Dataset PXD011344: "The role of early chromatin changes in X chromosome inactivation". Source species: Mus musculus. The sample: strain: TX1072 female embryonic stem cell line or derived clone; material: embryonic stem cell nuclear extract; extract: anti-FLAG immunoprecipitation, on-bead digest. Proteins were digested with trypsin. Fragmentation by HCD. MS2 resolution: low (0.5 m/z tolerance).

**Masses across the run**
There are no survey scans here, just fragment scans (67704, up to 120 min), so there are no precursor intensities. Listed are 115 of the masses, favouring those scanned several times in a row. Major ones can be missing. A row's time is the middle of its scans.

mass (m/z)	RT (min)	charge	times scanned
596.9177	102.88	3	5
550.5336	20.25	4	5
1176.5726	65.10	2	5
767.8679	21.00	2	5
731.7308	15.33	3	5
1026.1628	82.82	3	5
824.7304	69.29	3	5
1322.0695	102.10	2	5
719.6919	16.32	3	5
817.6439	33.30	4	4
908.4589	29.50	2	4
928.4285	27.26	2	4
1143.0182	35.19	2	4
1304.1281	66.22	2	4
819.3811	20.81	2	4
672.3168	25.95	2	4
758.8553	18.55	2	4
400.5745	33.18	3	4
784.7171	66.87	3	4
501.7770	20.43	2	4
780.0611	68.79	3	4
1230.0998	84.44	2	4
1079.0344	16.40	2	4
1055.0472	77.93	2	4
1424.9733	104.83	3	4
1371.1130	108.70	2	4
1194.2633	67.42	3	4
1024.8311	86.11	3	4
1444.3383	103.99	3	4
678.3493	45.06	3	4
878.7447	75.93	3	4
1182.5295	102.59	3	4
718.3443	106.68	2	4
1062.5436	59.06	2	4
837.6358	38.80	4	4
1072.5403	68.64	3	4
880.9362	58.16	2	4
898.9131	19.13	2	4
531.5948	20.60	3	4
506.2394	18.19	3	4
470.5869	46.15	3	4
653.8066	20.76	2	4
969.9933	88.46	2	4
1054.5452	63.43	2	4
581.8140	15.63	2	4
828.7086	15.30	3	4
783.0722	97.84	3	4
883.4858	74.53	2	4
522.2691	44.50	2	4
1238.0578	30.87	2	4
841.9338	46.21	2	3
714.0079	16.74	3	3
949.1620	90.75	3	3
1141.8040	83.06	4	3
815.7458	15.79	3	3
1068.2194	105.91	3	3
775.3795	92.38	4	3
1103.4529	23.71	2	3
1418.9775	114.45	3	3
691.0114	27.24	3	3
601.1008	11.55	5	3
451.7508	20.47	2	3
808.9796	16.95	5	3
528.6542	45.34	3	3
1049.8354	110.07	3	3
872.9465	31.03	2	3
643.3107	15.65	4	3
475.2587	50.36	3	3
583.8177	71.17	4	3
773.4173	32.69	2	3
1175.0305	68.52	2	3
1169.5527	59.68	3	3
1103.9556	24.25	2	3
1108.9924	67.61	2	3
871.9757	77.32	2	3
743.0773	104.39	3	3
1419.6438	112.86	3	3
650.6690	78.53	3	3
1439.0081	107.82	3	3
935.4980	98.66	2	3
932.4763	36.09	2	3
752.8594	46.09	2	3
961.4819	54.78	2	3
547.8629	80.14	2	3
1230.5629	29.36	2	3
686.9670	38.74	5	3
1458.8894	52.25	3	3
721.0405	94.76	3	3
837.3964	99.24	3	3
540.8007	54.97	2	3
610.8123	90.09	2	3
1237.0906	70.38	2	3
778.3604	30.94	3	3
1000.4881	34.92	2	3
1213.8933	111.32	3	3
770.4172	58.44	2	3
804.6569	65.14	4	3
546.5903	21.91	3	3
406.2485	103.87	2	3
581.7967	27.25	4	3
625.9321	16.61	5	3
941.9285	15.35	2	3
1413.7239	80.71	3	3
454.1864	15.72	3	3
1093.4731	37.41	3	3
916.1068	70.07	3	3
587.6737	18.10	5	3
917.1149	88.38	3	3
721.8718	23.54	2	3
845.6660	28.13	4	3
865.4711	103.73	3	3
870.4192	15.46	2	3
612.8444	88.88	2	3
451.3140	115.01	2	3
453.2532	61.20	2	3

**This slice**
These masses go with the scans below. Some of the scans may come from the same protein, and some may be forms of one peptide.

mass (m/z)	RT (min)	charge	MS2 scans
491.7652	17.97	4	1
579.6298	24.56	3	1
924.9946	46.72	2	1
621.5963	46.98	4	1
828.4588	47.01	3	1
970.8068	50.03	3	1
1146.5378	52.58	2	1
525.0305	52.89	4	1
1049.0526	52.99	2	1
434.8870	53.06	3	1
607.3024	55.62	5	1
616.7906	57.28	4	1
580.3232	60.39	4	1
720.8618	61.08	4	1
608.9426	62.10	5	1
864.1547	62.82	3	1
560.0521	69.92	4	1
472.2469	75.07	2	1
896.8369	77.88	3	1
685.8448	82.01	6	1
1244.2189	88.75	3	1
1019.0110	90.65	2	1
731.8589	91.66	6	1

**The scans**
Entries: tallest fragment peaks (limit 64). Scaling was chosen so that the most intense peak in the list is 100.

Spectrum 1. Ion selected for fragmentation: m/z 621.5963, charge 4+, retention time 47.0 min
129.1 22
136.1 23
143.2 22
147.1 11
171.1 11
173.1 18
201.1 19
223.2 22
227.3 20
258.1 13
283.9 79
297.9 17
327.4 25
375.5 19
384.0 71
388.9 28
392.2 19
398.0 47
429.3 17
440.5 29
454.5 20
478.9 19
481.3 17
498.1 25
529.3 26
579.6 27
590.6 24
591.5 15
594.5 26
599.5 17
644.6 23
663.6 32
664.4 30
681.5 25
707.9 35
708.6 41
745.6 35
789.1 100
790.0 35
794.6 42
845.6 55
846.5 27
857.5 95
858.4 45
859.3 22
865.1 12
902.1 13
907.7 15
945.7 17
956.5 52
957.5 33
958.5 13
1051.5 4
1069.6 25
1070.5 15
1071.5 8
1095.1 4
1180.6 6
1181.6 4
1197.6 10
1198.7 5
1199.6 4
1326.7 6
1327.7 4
Likeliest peptide: RKPVLSLLSYEQLVAQEHGTSK [high]
Protein: Pleckstrin homology domain-containing family G member 3 (Plekhg3, Q4VAC9)
Peaks accounted for: y1+ 147.1, y4+ 392.2, y5+ 529.3, y8+ 857.5, y8++ 429.3, y9+ 956.5, y9++ 478.9, y10+ 1069.6, y11+ 1197.6, y11++ 599.5, y12+ 1326.7, y13++ 745.6, y14++ 789.1, y15++ 845.6, y16++ 902.1, y17++ 945.7, b2++ 143.2, b4+ 481.3, b5+ 594.5, b5++ 297.9, b6+ 681.5, b7+ 794.6, b7++ 398.0, b8+ 907.7, b8++ 454.5, b9++ 498.1, b10++ 579.6, b12++ 707.9, y11-NH3+ 1180.6, a1+ or y1-H2O+ 129.1, y12++ or b6-H2O+ 663.6, immonium Y 136.1, y8+ isotope 858.4, y9+ isotope 957.5, y10+ isotope 1070.5, y11-NH3+ isotope 1181.6, y11+ isotope 1198.7, y12+ isotope 1327.7

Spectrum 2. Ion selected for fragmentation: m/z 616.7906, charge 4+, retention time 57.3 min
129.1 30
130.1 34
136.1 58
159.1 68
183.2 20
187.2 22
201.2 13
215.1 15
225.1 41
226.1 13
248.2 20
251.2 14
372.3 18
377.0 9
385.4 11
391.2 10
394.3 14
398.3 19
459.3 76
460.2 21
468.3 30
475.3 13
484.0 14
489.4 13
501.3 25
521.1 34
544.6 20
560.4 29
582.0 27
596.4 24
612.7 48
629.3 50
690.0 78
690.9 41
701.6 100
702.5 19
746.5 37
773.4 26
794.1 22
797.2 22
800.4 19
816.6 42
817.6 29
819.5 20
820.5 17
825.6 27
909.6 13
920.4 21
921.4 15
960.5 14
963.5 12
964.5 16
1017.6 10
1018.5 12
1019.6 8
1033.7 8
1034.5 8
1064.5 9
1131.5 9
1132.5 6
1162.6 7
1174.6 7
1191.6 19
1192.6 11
Likeliest peptide: SHFEQWGTLTDCVVMRDPNTK [high]
Protein: Heterogeneous nuclear ribonucleoprotein A1 (Hnrnpa1, P49312)
Peaks accounted for: y2+ 248.2, y4+ 459.3, y8+ 960.5, y10+ 1162.6, y10++ 582.0, y12++ 690.0, y13++ 746.5, y14++ 797.2, y15++ 825.6, b2+ 225.1, b3+ 372.3, b4+ 501.3, b4++ 251.2, b5+ 629.3, y1-H2O+ 129.1, y1-NH3+ 130.1, y15-H2O++ 816.6, immonium W 159.1, y4+ isotope 460.2

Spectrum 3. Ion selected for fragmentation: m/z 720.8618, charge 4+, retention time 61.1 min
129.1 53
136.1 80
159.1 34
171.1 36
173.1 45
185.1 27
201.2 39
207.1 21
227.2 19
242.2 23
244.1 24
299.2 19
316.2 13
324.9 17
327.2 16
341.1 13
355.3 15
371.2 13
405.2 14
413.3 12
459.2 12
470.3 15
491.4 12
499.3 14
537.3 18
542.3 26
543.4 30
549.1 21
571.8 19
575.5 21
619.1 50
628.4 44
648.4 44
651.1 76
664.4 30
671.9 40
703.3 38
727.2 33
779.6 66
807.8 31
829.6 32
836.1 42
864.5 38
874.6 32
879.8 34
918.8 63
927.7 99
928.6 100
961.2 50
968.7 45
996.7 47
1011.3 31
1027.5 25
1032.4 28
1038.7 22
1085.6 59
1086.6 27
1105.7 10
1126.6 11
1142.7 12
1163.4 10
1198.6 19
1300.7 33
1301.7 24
Likeliest peptide: VTPDQEEQVPSISGLPEEAGELSGGKAR [high]
Protein: Pleckstrin homology domain-containing family G member 3 (Plekhg3, Q4VAC9)
Peaks accounted for: y6+ 575.5, y9+ 874.6, y13+ 1300.7, y13++ 651.1, y16++ 779.6, y17++ 836.1, y18++ 879.8, y19+++ 619.1, b2+ 201.2, b4+ 413.3, b18++ 968.7, y5-H2O+ 470.3, a2+ 173.1, y13+ isotope 1301.7

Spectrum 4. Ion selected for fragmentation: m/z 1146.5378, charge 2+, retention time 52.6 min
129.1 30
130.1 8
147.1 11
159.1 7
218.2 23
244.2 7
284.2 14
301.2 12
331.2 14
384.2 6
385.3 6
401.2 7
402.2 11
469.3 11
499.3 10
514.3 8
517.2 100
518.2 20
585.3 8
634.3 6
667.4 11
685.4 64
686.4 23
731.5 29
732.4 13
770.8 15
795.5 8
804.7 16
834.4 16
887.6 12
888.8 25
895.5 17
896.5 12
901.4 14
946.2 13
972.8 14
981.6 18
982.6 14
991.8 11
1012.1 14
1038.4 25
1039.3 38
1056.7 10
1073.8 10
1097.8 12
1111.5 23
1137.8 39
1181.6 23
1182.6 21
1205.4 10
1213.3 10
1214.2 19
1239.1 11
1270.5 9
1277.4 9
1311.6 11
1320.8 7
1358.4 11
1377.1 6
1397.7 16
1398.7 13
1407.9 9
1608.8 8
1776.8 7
Likeliest peptide: TDKGDPAPITDAEFCPSSEIAK [high]
Protein: Pleckstrin homology domain-containing family G member 3 (Plekhg3, Q4VAC9)
Peaks accounted for: y1+ 147.1, y2+ 218.2, y3+ 331.2, y6+ 634.3, y7+ 731.5, y8+ 834.4, y9+ 981.6, y11+ 1181.6, y13+ 1397.7, y15++ 804.7, y17++ 888.8, y18++ 946.2, b4+ 402.2, b5+ 517.2, b7+ 685.4, b9+ 895.5, b11+ 1111.5, b13+ 1311.6, y1-H2O+ 129.1, y15-H2O++ 795.5, b4-H2O+ 384.2, b4-NH3+ 385.3, b5-H2O+ 499.3, b7-H2O+ 667.4, precursor-H2O++ 1137.8, b5+ isotope 518.2, b7+ isotope 686.4, y7+ isotope 732.4, b9+ isotope 896.5, y9+ isotope 982.6, y13+ isotope 1398.7

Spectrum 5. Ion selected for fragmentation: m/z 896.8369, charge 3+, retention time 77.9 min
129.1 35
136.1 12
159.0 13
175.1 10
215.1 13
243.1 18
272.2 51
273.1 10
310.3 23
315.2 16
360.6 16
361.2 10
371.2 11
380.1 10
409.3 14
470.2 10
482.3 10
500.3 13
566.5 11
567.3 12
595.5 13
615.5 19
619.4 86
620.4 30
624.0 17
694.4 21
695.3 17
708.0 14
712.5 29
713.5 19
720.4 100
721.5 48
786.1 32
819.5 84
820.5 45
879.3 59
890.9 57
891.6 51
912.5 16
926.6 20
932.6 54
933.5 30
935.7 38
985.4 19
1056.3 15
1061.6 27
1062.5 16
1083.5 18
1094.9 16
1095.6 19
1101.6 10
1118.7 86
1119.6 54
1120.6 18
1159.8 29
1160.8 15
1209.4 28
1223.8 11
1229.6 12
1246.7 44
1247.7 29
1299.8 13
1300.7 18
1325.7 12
Likeliest peptide: ELKELVKELSSSVQGELVTPLHPR [high]
Protein: Pleckstrin homology domain-containing family G member 3 (Plekhg3, Q4VAC9)
Peaks accounted for: y1+ 175.1, y2+ 272.2, y3+ 409.3, y5+ 619.4, y5++ 310.3, y6+ 720.4, y7+ 819.5, y8+ 932.6, y9+ 1061.6, y10+ 1118.7, y11+ 1246.7, y20++ 1095.6, y21++ 1159.8, y22++ 1223.8, b2+ 243.1, b3+ 371.2, b4+ 500.3, b6+ 712.5, b14++ 786.1, b16++ 879.3, b17++ 935.7, b18++ 985.4, b22++ 1209.4, y10-NH3+ 1101.6, y11-NH3+ 1229.6, y13-H2O++ 708.0, b6-H2O+ 694.4, b12-H2O+ 1325.7, b17-H2O++ 926.6, a2+ 215.1, y11++ or b17+++ 624.0, precursor-H2O+++ 890.9, y5+ isotope 620.4, y6+ isotope 721.5, y7+ isotope 820.5, y8+ isotope 933.5, y9+ isotope 1062.5, y10+ isotope 1119.6, y11+ isotope 1247.7

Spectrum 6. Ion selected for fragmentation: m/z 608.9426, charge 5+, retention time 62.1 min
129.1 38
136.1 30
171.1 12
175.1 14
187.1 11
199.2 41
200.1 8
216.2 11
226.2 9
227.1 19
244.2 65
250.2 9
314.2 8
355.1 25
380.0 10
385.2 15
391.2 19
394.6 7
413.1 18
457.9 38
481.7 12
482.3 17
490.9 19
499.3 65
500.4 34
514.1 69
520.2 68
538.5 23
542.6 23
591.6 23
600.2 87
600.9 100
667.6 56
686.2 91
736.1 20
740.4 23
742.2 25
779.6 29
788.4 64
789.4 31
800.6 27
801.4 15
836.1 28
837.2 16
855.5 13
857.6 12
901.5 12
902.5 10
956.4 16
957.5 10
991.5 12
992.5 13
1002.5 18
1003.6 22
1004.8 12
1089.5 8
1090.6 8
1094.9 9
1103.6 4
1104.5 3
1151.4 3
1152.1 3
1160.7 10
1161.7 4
Likeliest peptide: FFRDRQELLQHSLPLGSYLLKPVQR [high]
Protein: Pleckstrin homology domain-containing family G member 3 (Plekhg3, Q4VAC9)
Peaks accounted for: y1+ 175.1, y4+ 499.3, y4++ 250.2, y5++ 314.2, y6+ 740.4, y9+ 1103.6, y10+ 1160.7, y12++ 686.2, y12+++ 457.9, b3++ 226.2, b10++ 667.6, b11++ 736.1, b12++ 779.6, b12+++ 520.2, b13++ 836.1, b18++ 1094.9, b24+++ 956.4, y3-NH3+ 385.2, y4-NH3+ 482.3, immonium Y 136.1, y9+ isotope 1104.5, y10+ isotope 1161.7

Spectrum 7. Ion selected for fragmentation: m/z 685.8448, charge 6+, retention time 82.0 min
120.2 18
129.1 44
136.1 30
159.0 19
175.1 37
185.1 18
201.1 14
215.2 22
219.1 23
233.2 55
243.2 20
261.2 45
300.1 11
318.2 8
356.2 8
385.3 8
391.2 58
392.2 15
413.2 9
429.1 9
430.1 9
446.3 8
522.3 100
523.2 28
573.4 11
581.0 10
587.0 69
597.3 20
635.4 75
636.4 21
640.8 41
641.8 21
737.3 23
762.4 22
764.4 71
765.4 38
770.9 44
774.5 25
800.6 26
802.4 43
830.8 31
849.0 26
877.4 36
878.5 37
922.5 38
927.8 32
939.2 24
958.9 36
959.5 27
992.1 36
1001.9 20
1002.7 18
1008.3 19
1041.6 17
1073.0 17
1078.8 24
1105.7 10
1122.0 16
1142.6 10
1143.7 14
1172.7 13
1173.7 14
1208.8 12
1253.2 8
Likeliest peptide: IFVGGIKEDTEEHHLRDYFEQYGKIEVIEIMTDR [fairly high]
Protein: Heterogeneous nuclear ribonucleoprotein A1 (Hnrnpa1, P49312)
Peaks accounted for: y1+ 175.1, y3+ 391.2, y4+ 522.3, y5+ 635.4, y5++ 318.2, y6+ 764.4, y7+ 877.4, y9+ 1105.7, y19+++ 802.4, b2+ 261.2, b9+ 959.5, b20++ 1208.8, b21+++ 849.0, b27+++ 1078.8, b2-H2O+ 243.2, b11-NH3+ 1172.7, a2+ 233.2, a5+ 446.3, immonium F 120.2, immonium Y 136.1, y3+ isotope 392.2, y4+ isotope 523.2, y5+ isotope 636.4, y6+ isotope 765.4

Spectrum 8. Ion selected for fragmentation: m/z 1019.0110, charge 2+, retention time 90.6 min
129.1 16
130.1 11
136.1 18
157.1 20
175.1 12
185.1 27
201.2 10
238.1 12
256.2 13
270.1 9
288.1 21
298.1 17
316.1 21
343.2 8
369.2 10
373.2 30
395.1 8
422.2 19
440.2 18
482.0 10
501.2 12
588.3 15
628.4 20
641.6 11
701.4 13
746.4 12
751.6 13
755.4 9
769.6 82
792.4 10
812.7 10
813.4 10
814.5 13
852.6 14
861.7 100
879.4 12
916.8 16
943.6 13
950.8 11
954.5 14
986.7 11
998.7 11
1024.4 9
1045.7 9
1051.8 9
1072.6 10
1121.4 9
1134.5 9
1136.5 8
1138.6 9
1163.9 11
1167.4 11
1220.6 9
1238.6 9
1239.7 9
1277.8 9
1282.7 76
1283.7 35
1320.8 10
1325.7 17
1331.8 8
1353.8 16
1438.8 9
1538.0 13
Likeliest peptide: EWPSPSAPIEEILSQPEK [high]
Protein: NLR family, pyrin domain containing 4F (Nlrp4f, L7N1W9)
Peaks accounted for: y3+ 373.2, y4+ 501.2, y5+ 588.3, y6+ 701.4, y7+ 814.5, y8+ 943.6, y9+ 1072.6, y11+ 1282.7, y12+ 1353.8, y14+ 1538.0, y14++ 769.6, y16++ 861.7, y17++ 954.5, b2+ 316.1, b7+ 755.4, y1-H2O+ 129.1, b2-H2O+ 298.1, b3-H2O+ 395.1, a2+ 288.1, y16-H2O++ or b8+ 852.6, y11+ isotope 1283.7

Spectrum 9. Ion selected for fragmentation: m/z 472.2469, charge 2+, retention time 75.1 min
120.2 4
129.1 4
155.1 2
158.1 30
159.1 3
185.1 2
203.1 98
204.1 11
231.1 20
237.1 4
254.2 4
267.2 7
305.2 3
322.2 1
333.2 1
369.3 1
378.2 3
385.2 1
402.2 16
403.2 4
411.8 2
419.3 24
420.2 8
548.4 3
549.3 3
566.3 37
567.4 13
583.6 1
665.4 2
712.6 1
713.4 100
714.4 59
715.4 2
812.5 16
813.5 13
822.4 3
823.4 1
Likeliest peptide: MVFFPRF [high]
Protein: NLR family, pyrin domain containing 4F (Nlrp4f, L7N1W9)
Peaks accounted for: y2+ 322.2, y3+ 419.3, y4+ 566.3, y5+ 713.4, y6+ 812.5, b2+ 231.1, b3+ 378.2, y2-NH3+ 305.2, y3-NH3+ 402.2, y4-H2O+ 548.4, y4-NH3+ 549.3, a2+ 203.1, immonium F 120.2, y3-NH3+ isotope 403.2, y3+ isotope 420.2, y4+ isotope 567.4, y5+ isotope 714.4

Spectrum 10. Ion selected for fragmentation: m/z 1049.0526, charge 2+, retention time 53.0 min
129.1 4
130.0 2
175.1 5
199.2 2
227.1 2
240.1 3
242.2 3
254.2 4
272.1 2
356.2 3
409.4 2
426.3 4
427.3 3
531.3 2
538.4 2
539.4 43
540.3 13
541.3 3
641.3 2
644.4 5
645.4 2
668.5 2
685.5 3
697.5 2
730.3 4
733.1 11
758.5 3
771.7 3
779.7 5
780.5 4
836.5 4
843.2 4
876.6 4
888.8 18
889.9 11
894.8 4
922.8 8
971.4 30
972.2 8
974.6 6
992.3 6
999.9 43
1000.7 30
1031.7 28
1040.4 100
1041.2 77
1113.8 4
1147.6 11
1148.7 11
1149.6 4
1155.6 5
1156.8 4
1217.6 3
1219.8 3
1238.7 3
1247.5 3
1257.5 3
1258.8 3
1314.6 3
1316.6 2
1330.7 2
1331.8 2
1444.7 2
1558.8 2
Likeliest peptide: RPGSSRPASWTLFDLPGPR [high]
Protein: Pleckstrin homology domain-containing family G member 3 (Plekhg3, Q4VAC9)
Peaks accounted for: y1+ 175.1, y2+ 272.1, y4+ 426.3, y5+ 539.4, y18++ 971.4, b6+ 641.3, b14+ 1558.8, y4-NH3+ 409.4, a1+ 129.1, a11+ 1155.6, precursor-H2O++ 1040.4, y5+ isotope 540.3

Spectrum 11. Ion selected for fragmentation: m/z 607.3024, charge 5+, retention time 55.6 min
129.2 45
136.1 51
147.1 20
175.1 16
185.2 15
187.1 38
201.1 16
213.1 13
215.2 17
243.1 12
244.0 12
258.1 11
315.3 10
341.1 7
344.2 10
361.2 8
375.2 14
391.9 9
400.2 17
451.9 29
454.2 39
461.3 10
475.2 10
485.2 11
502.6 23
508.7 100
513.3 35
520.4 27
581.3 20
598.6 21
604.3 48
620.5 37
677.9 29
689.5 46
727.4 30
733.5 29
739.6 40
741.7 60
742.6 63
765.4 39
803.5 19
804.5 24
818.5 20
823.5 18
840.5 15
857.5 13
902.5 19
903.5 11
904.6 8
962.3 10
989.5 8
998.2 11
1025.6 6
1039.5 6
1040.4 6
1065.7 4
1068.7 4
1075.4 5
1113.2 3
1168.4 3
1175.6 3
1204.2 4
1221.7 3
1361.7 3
Likeliest peptide: DRQLLDKIKNYYENAEHHDAGFSIR [fairly high]
Protein: Pleckstrin homology domain-containing family G member 3 (Plekhg3, Q4VAC9)
Peaks accounted for: y1+ 175.1, y3+ 375.2, y7+ 765.4, y8+ 902.5, y9+ 1039.5, y9++ 520.4, y10+ 1168.4, y11++ 620.5, y14++ 823.5, y16++ 962.3, y20++ 1204.2, b3+ 400.2, b4+ 513.3, b13++ 840.5, y11-H2O+ 1221.7, a2+ 244.0, y8++ or y12+++ 451.9, y13++ or b6+ 741.7, immonium Y 136.1, y8+ isotope 903.5

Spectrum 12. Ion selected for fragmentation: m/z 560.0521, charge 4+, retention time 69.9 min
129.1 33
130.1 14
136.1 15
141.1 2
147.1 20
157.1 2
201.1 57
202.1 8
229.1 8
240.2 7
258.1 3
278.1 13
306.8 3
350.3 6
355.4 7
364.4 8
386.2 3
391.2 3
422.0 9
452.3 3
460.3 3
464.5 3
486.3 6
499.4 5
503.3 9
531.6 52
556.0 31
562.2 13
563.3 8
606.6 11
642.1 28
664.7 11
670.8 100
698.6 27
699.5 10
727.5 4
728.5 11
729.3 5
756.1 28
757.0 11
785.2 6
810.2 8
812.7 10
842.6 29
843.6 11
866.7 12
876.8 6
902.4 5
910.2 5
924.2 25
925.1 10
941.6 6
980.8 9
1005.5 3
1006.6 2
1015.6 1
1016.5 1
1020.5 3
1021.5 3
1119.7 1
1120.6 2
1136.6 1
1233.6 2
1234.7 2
Likeliest peptide: QEEQGAQVQRLKDKLAHMK [fairly high]
Protein: Calcium-binding and coiled-coil domain-containing protein 1 (Calcoco1, Q8CGU1)
Peaks accounted for: y1+ 147.1, y2+ 278.1, y4+ 486.3, y6+ 727.5, y6++ 364.4, y7+ 842.6, y7++ 422.0, b2+ 258.1, b12++ 698.6, b13++ 756.1, b15++ 876.8, b17++ 980.8, y1-H2O+ 129.1, b2-H2O+ 240.2, precursor-H2O++++ 556.0, y7+ isotope 843.6

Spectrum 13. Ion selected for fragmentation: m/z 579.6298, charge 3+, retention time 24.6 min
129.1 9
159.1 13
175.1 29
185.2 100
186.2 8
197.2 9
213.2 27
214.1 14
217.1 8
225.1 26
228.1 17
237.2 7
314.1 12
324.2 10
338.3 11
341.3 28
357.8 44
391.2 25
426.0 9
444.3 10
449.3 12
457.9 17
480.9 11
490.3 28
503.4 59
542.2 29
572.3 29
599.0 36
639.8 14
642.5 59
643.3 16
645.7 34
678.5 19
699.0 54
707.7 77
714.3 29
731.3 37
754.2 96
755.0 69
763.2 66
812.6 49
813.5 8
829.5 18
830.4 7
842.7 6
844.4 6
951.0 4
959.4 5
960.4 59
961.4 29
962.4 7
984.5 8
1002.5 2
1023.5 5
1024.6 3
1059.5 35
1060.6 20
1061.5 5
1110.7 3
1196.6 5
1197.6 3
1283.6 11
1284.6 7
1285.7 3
Likeliest peptide: IVQLSHVMDSHVSER [high]
Protein: Pleckstrin homology domain-containing family G member 3 (Plekhg3, Q4VAC9)
Peaks accounted for: y1+ 175.1, y3+ 391.2, y4+ 490.3, y5++ 314.1, y6+ 714.3, y6++ 357.8, y7+ 829.5, y8+ 960.4, y8++ 480.9, y9+ 1059.5, y10+ 1196.6, y10++ 599.0, y11+ 1283.6, y11++ 642.5, y12++ 699.0, y13++ 763.2, y14++ 812.6, y14+++ 542.2, b2+ 213.2, b3+ 341.3, b6+ 678.5, b9+ 1023.5, b10+ 1110.7, b3-NH3+ 324.2, b9-H2O++ 503.4, a2+ 185.2, y7+ isotope 830.4, y8+ isotope 961.4, b9+ isotope 1024.6, y9+ isotope 1060.6, y10+ isotope 1197.6, y11+ isotope 1284.6

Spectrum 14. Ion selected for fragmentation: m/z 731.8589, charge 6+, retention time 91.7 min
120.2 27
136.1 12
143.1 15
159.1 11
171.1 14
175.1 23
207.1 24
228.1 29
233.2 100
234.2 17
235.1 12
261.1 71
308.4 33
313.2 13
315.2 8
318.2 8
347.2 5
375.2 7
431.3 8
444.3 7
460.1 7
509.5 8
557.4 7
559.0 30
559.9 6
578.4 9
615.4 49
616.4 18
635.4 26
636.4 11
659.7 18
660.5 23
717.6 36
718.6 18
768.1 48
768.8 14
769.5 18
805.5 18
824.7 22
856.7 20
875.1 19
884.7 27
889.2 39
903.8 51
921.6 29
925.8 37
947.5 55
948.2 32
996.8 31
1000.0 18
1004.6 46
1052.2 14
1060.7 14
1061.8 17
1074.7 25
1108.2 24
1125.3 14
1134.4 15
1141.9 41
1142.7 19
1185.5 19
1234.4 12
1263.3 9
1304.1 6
Likeliest peptide: LFIGGLSFETTDESLRSHFEQWGTLTDCVVMRDPNTKR [high]
Protein: Heterogeneous nuclear ribonucleoprotein A1 (Hnrnpa1, P49312)
Peaks accounted for: y1+ 175.1, y5+ 615.4, y5++ 308.4, y8++ 509.5, y9++ 559.0, y11++ 659.7, y12++ 717.6, y13++ 768.1, y14++ 824.7, y16++ 903.8, y28+++ 1108.2, y29+++ 1141.9, b2+ 261.1, b4+ 431.3, b20++ 1134.4, a2+ 233.2, y15++ or b16-H2O++ 875.1, y18++ or b19-H2O++ 1060.7, y19++ or b20-H2O++ 1125.3, immonium F 120.2, immonium W 159.1, y5+ isotope 616.4

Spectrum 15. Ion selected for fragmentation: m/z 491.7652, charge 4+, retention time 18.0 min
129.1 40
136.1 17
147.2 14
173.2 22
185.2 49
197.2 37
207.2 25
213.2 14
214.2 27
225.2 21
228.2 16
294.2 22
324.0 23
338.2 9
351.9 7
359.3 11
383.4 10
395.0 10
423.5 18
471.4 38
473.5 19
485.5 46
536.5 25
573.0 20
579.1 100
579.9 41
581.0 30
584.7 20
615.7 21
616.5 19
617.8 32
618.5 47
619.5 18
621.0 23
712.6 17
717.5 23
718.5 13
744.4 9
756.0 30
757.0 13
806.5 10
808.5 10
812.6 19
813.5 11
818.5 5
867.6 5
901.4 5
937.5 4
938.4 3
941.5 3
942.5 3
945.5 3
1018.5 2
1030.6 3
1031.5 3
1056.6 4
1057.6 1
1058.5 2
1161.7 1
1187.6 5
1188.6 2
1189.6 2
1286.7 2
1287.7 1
Against scan 13, this peptide measures about 227.16 Da heavier. The peaks in common include scan 13's b2+. Shifted by that mass, divided by the ion's charge: that scan's y3+ to 618.5 (y5+ here), y6+ to 941.5 (y8+ here), y6++ to 471.4 (y8++ here), y7+ to 1056.6 (y9+ here), y8+ to 1187.6 (y10+ here).
Likeliest peptide: IVQLSHVMDSHVSERVK [high]
Protein: Pleckstrin homology domain-containing family G member 3 (Plekhg3, Q4VAC9)
Peaks accounted for: y1+ 147.2, y5+ 618.5, y6++ 359.3, y8+ 941.5, y8++ 471.4, y9+ 1056.6, y10+ 1187.6, y11+ 1286.7, y12++ 712.6, y13++ 756.0, y14++ 812.6, y15+++ 584.7, y16+++ 617.8, b2+ 213.2, y1-H2O+ 129.1, y2-H2O+ 228.2, y15-H2O++ 867.6, a2+ 185.2, y6+ or b13++ 717.5, y5+ isotope 619.5, y9+ isotope 1057.6, y10+ isotope 1188.6, y11+ isotope 1287.7

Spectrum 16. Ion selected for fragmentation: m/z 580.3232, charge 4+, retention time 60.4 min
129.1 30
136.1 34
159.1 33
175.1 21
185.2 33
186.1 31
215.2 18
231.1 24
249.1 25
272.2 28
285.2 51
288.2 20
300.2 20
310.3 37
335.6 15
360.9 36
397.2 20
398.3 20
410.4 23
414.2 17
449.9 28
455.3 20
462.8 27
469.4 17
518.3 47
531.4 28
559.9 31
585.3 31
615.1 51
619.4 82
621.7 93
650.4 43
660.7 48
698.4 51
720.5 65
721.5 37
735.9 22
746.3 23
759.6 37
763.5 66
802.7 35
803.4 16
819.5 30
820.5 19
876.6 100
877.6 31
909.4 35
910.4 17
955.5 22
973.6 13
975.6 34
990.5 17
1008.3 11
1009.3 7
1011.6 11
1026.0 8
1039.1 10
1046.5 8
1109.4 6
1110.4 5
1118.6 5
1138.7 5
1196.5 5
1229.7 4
Compared with scan 5, this peptide measures about 370.23 Da lighter. Shared peaks include scan 5's y1+, y2+, y5+, y5++, y6+, y7+ and y10+.
Likeliest peptide: ELVKELSSSVQGELVTPLHPR [high]
Protein: Pleckstrin homology domain-containing family G member 3 (Plekhg3, Q4VAC9)
Peaks accounted for: y1+ 175.1, y2+ 272.2, y5+ 619.4, y5++ 310.3, y6+ 720.5, y6++ 360.9, y7+ 819.5, y9++ 531.4, y10+ 1118.6, y10++ 559.9, b5++ 300.2, b9+ 973.6, a2+ 215.2, y7++ or y11-H2O+++ 410.4, b18++ or b9-H2O+ 955.5, y6+ isotope 721.5, y7+ isotope 820.5

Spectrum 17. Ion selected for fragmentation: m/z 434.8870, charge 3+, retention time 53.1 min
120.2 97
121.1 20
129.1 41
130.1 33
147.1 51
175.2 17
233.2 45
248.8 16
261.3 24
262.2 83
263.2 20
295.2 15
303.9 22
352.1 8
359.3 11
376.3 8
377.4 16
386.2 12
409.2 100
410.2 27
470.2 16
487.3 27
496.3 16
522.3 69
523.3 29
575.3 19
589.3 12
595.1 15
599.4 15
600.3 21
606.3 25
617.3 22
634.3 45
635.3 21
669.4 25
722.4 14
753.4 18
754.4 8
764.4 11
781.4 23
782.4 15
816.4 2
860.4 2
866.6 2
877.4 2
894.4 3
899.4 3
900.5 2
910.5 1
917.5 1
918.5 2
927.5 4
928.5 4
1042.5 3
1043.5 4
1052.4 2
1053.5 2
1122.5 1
Likeliest peptide: NDRTFFLFDK [high]
Protein: Pleckstrin homology domain-containing family G member 3 (Plekhg3, Q4VAC9)
Peaks accounted for: y1+ 147.1, y2+ 262.2, y3+ 409.2, y4+ 522.3, y5+ 669.4, y6+ 816.4, y7+ 917.5, y9++ 595.1, b3+ 386.2, b4+ 487.3, b5+ 634.3, b6+ 781.4, b7+ 894.4, y1-H2O+ 129.1, y7-H2O+ 899.4, b4-NH3+ 470.2, b5-NH3+ 617.3, b6-NH3+ 764.4, immonium F 120.2, y3+ isotope 410.2, y4+ isotope 523.3, b5+ isotope 635.3, b6+ isotope 782.4, y7-H2O+ isotope 900.5

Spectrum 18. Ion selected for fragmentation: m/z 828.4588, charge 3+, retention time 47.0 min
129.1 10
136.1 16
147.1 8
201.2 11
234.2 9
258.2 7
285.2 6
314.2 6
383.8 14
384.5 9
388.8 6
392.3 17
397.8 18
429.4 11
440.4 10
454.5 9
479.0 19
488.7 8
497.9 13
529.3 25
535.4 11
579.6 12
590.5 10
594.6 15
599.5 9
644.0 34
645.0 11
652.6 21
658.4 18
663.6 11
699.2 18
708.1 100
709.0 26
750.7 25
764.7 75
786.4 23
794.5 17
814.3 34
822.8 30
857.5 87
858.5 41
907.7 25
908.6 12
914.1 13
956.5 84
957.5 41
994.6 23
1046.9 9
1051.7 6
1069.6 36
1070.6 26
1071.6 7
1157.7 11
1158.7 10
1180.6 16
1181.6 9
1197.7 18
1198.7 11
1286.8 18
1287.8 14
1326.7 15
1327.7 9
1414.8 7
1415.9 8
Same neutral mass as scan 1, at another charge and at about the same time. Shared peaks include scan 1's y8+, y8++, y9+, y9++, y10+, y11+, y11++ and y12+.
Likeliest peptide: RKPVLSLLSYEQLVAQEHGTSK [high]
Protein: Pleckstrin homology domain-containing family G member 3 (Plekhg3, Q4VAC9)
Peaks accounted for: y1+ 147.1, y2+ 234.2, y4+ 392.3, y5+ 529.3, y6+ 658.4, y7+ 786.4, y8+ 857.5, y8++ 429.4, y9+ 956.5, y9++ 479.0, y10+ 1069.6, y10++ 535.4, y11+ 1197.7, y11++ 599.5, y12+ 1326.7, b2+ 285.2, b5+ 594.6, b7+ 794.5, b7++ 397.8, b8+ 907.7, b8++ 454.5, b9+ 994.6, b9++ 497.9, b10+ 1157.7, b10++ 579.6, b11+ 1286.8, b11++ 644.0, b12+ 1414.8, b12++ 708.1, b13++ 764.7, b14++ 814.3, b17+++ 652.6, b18++ 1046.9, y11-H2O++ 590.5, b7-H2O++ 388.8, a1+ or y1-H2O+ 129.1, precursor-H2O+++ 822.8, immonium Y 136.1, y8+ isotope 858.5, b8+ isotope 908.6, y9+ isotope 957.5, y10+ isotope 1070.6, b10+ isotope 1158.7, y11+ isotope 1198.7, b11+ isotope 1287.8, y12+ isotope 1327.7

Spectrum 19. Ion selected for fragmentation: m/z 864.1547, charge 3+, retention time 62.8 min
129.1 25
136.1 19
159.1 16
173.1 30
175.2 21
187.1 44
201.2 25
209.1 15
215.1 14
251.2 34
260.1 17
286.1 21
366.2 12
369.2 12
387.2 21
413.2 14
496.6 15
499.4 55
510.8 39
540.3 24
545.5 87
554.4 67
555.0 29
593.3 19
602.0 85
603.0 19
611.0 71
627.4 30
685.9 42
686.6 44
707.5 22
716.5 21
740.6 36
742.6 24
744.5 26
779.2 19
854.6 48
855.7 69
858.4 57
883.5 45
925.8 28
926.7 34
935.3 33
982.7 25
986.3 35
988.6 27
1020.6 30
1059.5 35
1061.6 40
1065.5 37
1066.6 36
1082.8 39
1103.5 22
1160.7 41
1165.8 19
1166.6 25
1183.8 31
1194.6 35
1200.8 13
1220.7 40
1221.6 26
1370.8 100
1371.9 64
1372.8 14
Relative to scan 6, the neutral mass is about 450.23 Da lighter. Recurring here: scan 6's y1+, y4+, y6+, y9+, y10+ and y12++. Moved by the same mass, divided by the ion's charge: scan 6's b11++ to 510.8 (b8++ here), b12++ to 554.4 (b9++ here), b13++ to 611.0 (b10++ here).
Likeliest peptide: DRQELLQHSLPLGSYLLKPVQR [high]
Protein: Pleckstrin homology domain-containing family G member 3 (Plekhg3, Q4VAC9)
Peaks accounted for: y1+ 175.2, y4+ 499.4, y5+ 627.4, y6+ 740.6, y9+ 1103.5, y10+ 1160.7, y12+ 1370.8, y12++ 685.9, y13++ 742.6, y15++ 854.6, b7+ 883.5, b8+ 1020.6, b8++ 510.8, b9++ 554.4, b10+ 1220.7, b10++ 611.0, b13++ 744.5, b13+++ 496.6, b17++ 982.7, y2-NH3+ 286.1, b14-H2O++ 779.2, precursor-H2O+++ 858.4, immonium Y 136.1, b10+ isotope 1221.6, y12+ isotope 1371.9

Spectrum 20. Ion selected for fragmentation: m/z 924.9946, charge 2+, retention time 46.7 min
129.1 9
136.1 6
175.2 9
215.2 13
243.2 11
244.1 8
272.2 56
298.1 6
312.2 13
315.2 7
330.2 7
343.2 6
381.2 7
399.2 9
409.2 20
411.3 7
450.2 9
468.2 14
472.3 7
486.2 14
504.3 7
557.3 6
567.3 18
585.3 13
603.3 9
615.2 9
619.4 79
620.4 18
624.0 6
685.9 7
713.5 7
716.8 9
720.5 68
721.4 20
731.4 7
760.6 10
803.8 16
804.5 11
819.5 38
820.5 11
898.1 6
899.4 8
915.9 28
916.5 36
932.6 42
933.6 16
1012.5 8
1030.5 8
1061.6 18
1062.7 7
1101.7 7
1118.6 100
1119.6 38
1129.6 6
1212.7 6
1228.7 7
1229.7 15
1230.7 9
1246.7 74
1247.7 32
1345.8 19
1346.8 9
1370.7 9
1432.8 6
Relative to scan 16, the neutral mass is about 469.29 Da lighter. Recurring here: that scan's y1+, y2+, y5+, y6+, y7+ and y10+. Moved by the same mass: that scan's b9+ to 504.3 (b5+ here).
Likeliest peptide: ELSSSVQGELVTPLHPR [high]
Protein: Pleckstrin homology domain-containing family G member 3 (Plekhg3, Q4VAC9)
Peaks accounted for: y1+ 175.2, y2+ 272.2, y3+ 409.2, y5+ 619.4, y6+ 720.5, y7+ 819.5, y8+ 932.6, y9+ 1061.6, y10+ 1118.6, y11+ 1246.7, y11++ 624.0, y12+ 1345.8, y13+ 1432.8, y14++ 760.6, y15++ 803.8, b2+ 243.2, b3+ 330.2, b5+ 504.3, b6+ 603.3, b7+ 731.4, b10+ 1030.5, b11+ 1129.6, b12+ 1230.7, y11-H2O+ 1228.7, y11-NH3+ 1229.7, b3-H2O+ 312.2, b4-H2O+ 399.2, b5-H2O+ 486.2, b6-H2O+ 585.3, b7-H2O+ 713.5, b9-H2O+ 899.4, b10-H2O+ 1012.5, b12-H2O+ 1212.7, a2+ 215.2, precursor-H2O++ 915.9, y5+ isotope 620.4, y6+ isotope 721.4, y7+ isotope 820.5, y8+ isotope 933.6, y9+ isotope 1062.7, y10+ isotope 1119.6, y11+ isotope 1247.7, y12+ isotope 1346.8

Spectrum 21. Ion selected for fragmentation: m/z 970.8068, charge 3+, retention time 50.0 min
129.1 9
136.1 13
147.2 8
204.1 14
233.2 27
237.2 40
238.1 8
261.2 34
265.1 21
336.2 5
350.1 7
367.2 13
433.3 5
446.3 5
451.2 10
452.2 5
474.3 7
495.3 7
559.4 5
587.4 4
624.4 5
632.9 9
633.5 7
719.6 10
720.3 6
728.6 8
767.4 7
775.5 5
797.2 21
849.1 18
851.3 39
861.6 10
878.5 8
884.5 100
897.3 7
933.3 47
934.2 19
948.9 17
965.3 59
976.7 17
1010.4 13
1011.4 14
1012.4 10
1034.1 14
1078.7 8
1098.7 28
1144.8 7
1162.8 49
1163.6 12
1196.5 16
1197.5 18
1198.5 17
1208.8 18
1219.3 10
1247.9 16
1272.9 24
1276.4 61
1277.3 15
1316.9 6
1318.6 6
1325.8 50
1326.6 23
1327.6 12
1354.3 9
Relative to scan 7, the neutral mass is about 1199.63 Da lighter. Recurring here: that scan's b2+, b20++ and b21+++.
Likeliest peptide: IFVGGIKEDTEEHHLRDYFEQYGK [high]
Protein: Heterogeneous nuclear ribonucleoprotein A1 (Hnrnpa1, P49312)
Peaks accounted for: y1+ 147.2, y2+ 204.1, y3+ 367.2, y4+ 495.3, y5+ 624.4, y13++ 861.6, y15++ 976.7, y16++ 1034.1, y17++ 1098.7, y18++ 1162.8, y18+++ 775.5, y19++ 1219.3, y20++ 1247.9, y21++ 1276.4, y21+++ 851.3, y22++ 1325.8, y22+++ 884.5, y23+++ 933.3, b2+ 261.2, b5+ 474.3, b6+ 587.4, b20++ 1208.8, b21++ 1272.9, b21+++ 849.1, b22++ 1354.3, y1-H2O+ 129.1, y3-NH3+ 350.1, a2+ 233.2, a5+ 446.3, a6+ 559.4, b13++ or y11++ 728.6, b14++ or y12++ 797.2, immonium Y 136.1

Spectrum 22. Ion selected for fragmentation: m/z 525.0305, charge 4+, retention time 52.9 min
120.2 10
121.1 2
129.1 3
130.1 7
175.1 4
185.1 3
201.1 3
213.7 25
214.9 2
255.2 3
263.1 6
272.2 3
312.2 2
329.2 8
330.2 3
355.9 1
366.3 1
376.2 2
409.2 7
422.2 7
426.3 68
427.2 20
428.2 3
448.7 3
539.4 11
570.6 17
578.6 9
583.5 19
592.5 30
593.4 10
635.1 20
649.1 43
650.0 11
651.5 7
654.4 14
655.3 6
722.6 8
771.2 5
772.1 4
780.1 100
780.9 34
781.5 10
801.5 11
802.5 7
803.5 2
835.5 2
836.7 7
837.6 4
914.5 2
Same neutral mass as scan 10, in a different charge state and at about the same time. The peaks in common include that scan's y1+, y2+, y4+ and y5+.
Likeliest peptide: RPGSSRPASWTLFDLPGPR [high]
Protein: Pleckstrin homology domain-containing family G member 3 (Plekhg3, Q4VAC9)
Peaks accounted for: y1+ 175.1, y2+ 272.2, y3+ 329.2, y4+ 426.3, y4++ 213.7, y5+ 539.4, y6+ 654.4, y7+ 801.5, y8+ 914.5, b9++ 448.7, b12++ 649.1, b13++ 722.6, b14++ 780.1, b15++ 836.7, y2-NH3+ 255.2, y3-NH3+ 312.2, y4-NH3+ 409.2, b11-H2O++ 583.5, a1+ 129.1, a8+ 781.5, b11++ or y10-H2O++ 592.5, immonium F 120.2, y4+ isotope 427.2, y6+ isotope 655.3, y7+ isotope 802.5

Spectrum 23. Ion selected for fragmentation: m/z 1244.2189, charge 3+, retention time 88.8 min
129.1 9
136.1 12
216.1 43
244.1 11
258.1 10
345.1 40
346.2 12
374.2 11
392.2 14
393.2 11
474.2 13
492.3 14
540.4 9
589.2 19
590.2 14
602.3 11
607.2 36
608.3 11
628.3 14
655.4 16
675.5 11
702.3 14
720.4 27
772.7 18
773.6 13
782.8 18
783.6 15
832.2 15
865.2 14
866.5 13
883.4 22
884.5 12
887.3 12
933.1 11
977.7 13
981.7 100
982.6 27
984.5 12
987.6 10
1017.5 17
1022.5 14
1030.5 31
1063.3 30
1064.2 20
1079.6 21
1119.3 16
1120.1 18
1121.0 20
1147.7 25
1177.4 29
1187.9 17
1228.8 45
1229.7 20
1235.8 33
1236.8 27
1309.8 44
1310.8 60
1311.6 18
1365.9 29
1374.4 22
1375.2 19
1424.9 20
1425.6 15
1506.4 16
Likeliest peptide: SQEFDIYTQYCNNYPNSVAALTECMQDKQQAK [high]
Protein: Pleckstrin homology domain-containing family G member 3 (Plekhg3, Q4VAC9)
Peaks accounted for: y3+ 346.2, y5+ 602.3, y9+ 1079.6, y9++ 540.4, y17++ 933.1, y18++ 981.7, y19++ 1063.3, y21++ 1177.4, y22++ 1228.8, y24++ 1374.4, y25++ 1424.9, y26++ 1506.4, b2+ 216.1, b3+ 345.1, b4+ 492.3, b5+ 607.2, b6+ 720.4, b7+ 883.4, b8+ 984.5, y1-H2O+ 129.1, b5-H2O+ 589.2, b6-H2O+ 702.3, y4+ or b4-H2O+ 474.2, y11+ or y23++ 1309.8, immonium Y 136.1, b5+ isotope 608.3, b7+ isotope 884.5

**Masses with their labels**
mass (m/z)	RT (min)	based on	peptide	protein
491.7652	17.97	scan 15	IVQLSHVMDSHVSERVK	Plekhg3
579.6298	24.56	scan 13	IVQLSHVMDSHVSER	Plekhg3
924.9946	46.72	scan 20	ELSSSVQGELVTPLHPR	Plekhg3
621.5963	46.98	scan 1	RKPVLSLLSYEQLVAQEHGTSK	Plekhg3
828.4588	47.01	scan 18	RKPVLSLLSYEQLVAQEHGTSK	Plekhg3
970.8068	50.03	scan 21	IFVGGIKEDTEEHHLRDYFEQYGK	Hnrnpa1
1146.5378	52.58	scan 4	TDKGDPAPITDAEFCPSSEIAK	Plekhg3
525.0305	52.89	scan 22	RPGSSRPASWTLFDLPGPR	Plekhg3
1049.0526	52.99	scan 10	RPGSSRPASWTLFDLPGPR	Plekhg3
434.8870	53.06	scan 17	NDRTFFLFDK	Plekhg3
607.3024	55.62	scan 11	DRQLLDKIKNYYENAEHHDAGFSIR	Plekhg3
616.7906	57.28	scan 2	SHFEQWGTLTDCVVMRDPNTK	Hnrnpa1
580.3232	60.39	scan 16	ELVKELSSSVQGELVTPLHPR	Plekhg3
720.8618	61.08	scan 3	VTPDQEEQVPSISGLPEEAGELSGGKAR	Plekhg3
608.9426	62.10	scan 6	FFRDRQELLQHSLPLGSYLLKPVQR	Plekhg3
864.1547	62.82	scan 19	DRQELLQHSLPLGSYLLKPVQR	Plekhg3
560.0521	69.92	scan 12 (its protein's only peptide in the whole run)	QEEQGAQVQRLKDKLAHMK	Calcoco1 (rests on one peptide)
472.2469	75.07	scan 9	MVFFPRF	Nlrp4f
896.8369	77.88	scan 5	ELKELVKELSSSVQGELVTPLHPR	Plekhg3
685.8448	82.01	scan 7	IFVGGIKEDTEEHHLRDYFEQYGKIEVIEIMTDR	Hnrnpa1
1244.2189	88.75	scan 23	SQEFDIYTQYCNNYPNSVAALTECMQDKQQAK	Plekhg3
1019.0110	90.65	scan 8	EWPSPSAPIEEILSQPEK	Nlrp4f
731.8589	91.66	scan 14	LFIGGLSFETTDESLRSHFEQWGTLTDCVVMRDPNTKR	Hnrnpa1

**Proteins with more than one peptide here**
- Scans 1, 3, 4, 5, 6, 10, 11, 13, 15, 16, 17, 18, 19, 20, 22 and 23: 14 peptides of Pleckstrin homology domain-containing family G member 3 (Plekhg3, Q4VAC9). These scans cover residues 174-230, 316-325, 834-858, 896-936, 1003-1043 and 1072-1121 of its 1341 residues.
- Scans 2, 7, 14 and 21: 4 peptides of Heterogeneous nuclear ribonucleoprotein A1 (Hnrnpa1, P49312). These scans cover residues 16-53 and 107-140 of its 320 residues.
- Scans 8 and 9: 2 peptides of NLR family, pyrin domain containing 4F (Nlrp4f, L7N1W9). These scans cover residues 206-223 and 931-937 of its 937 residues.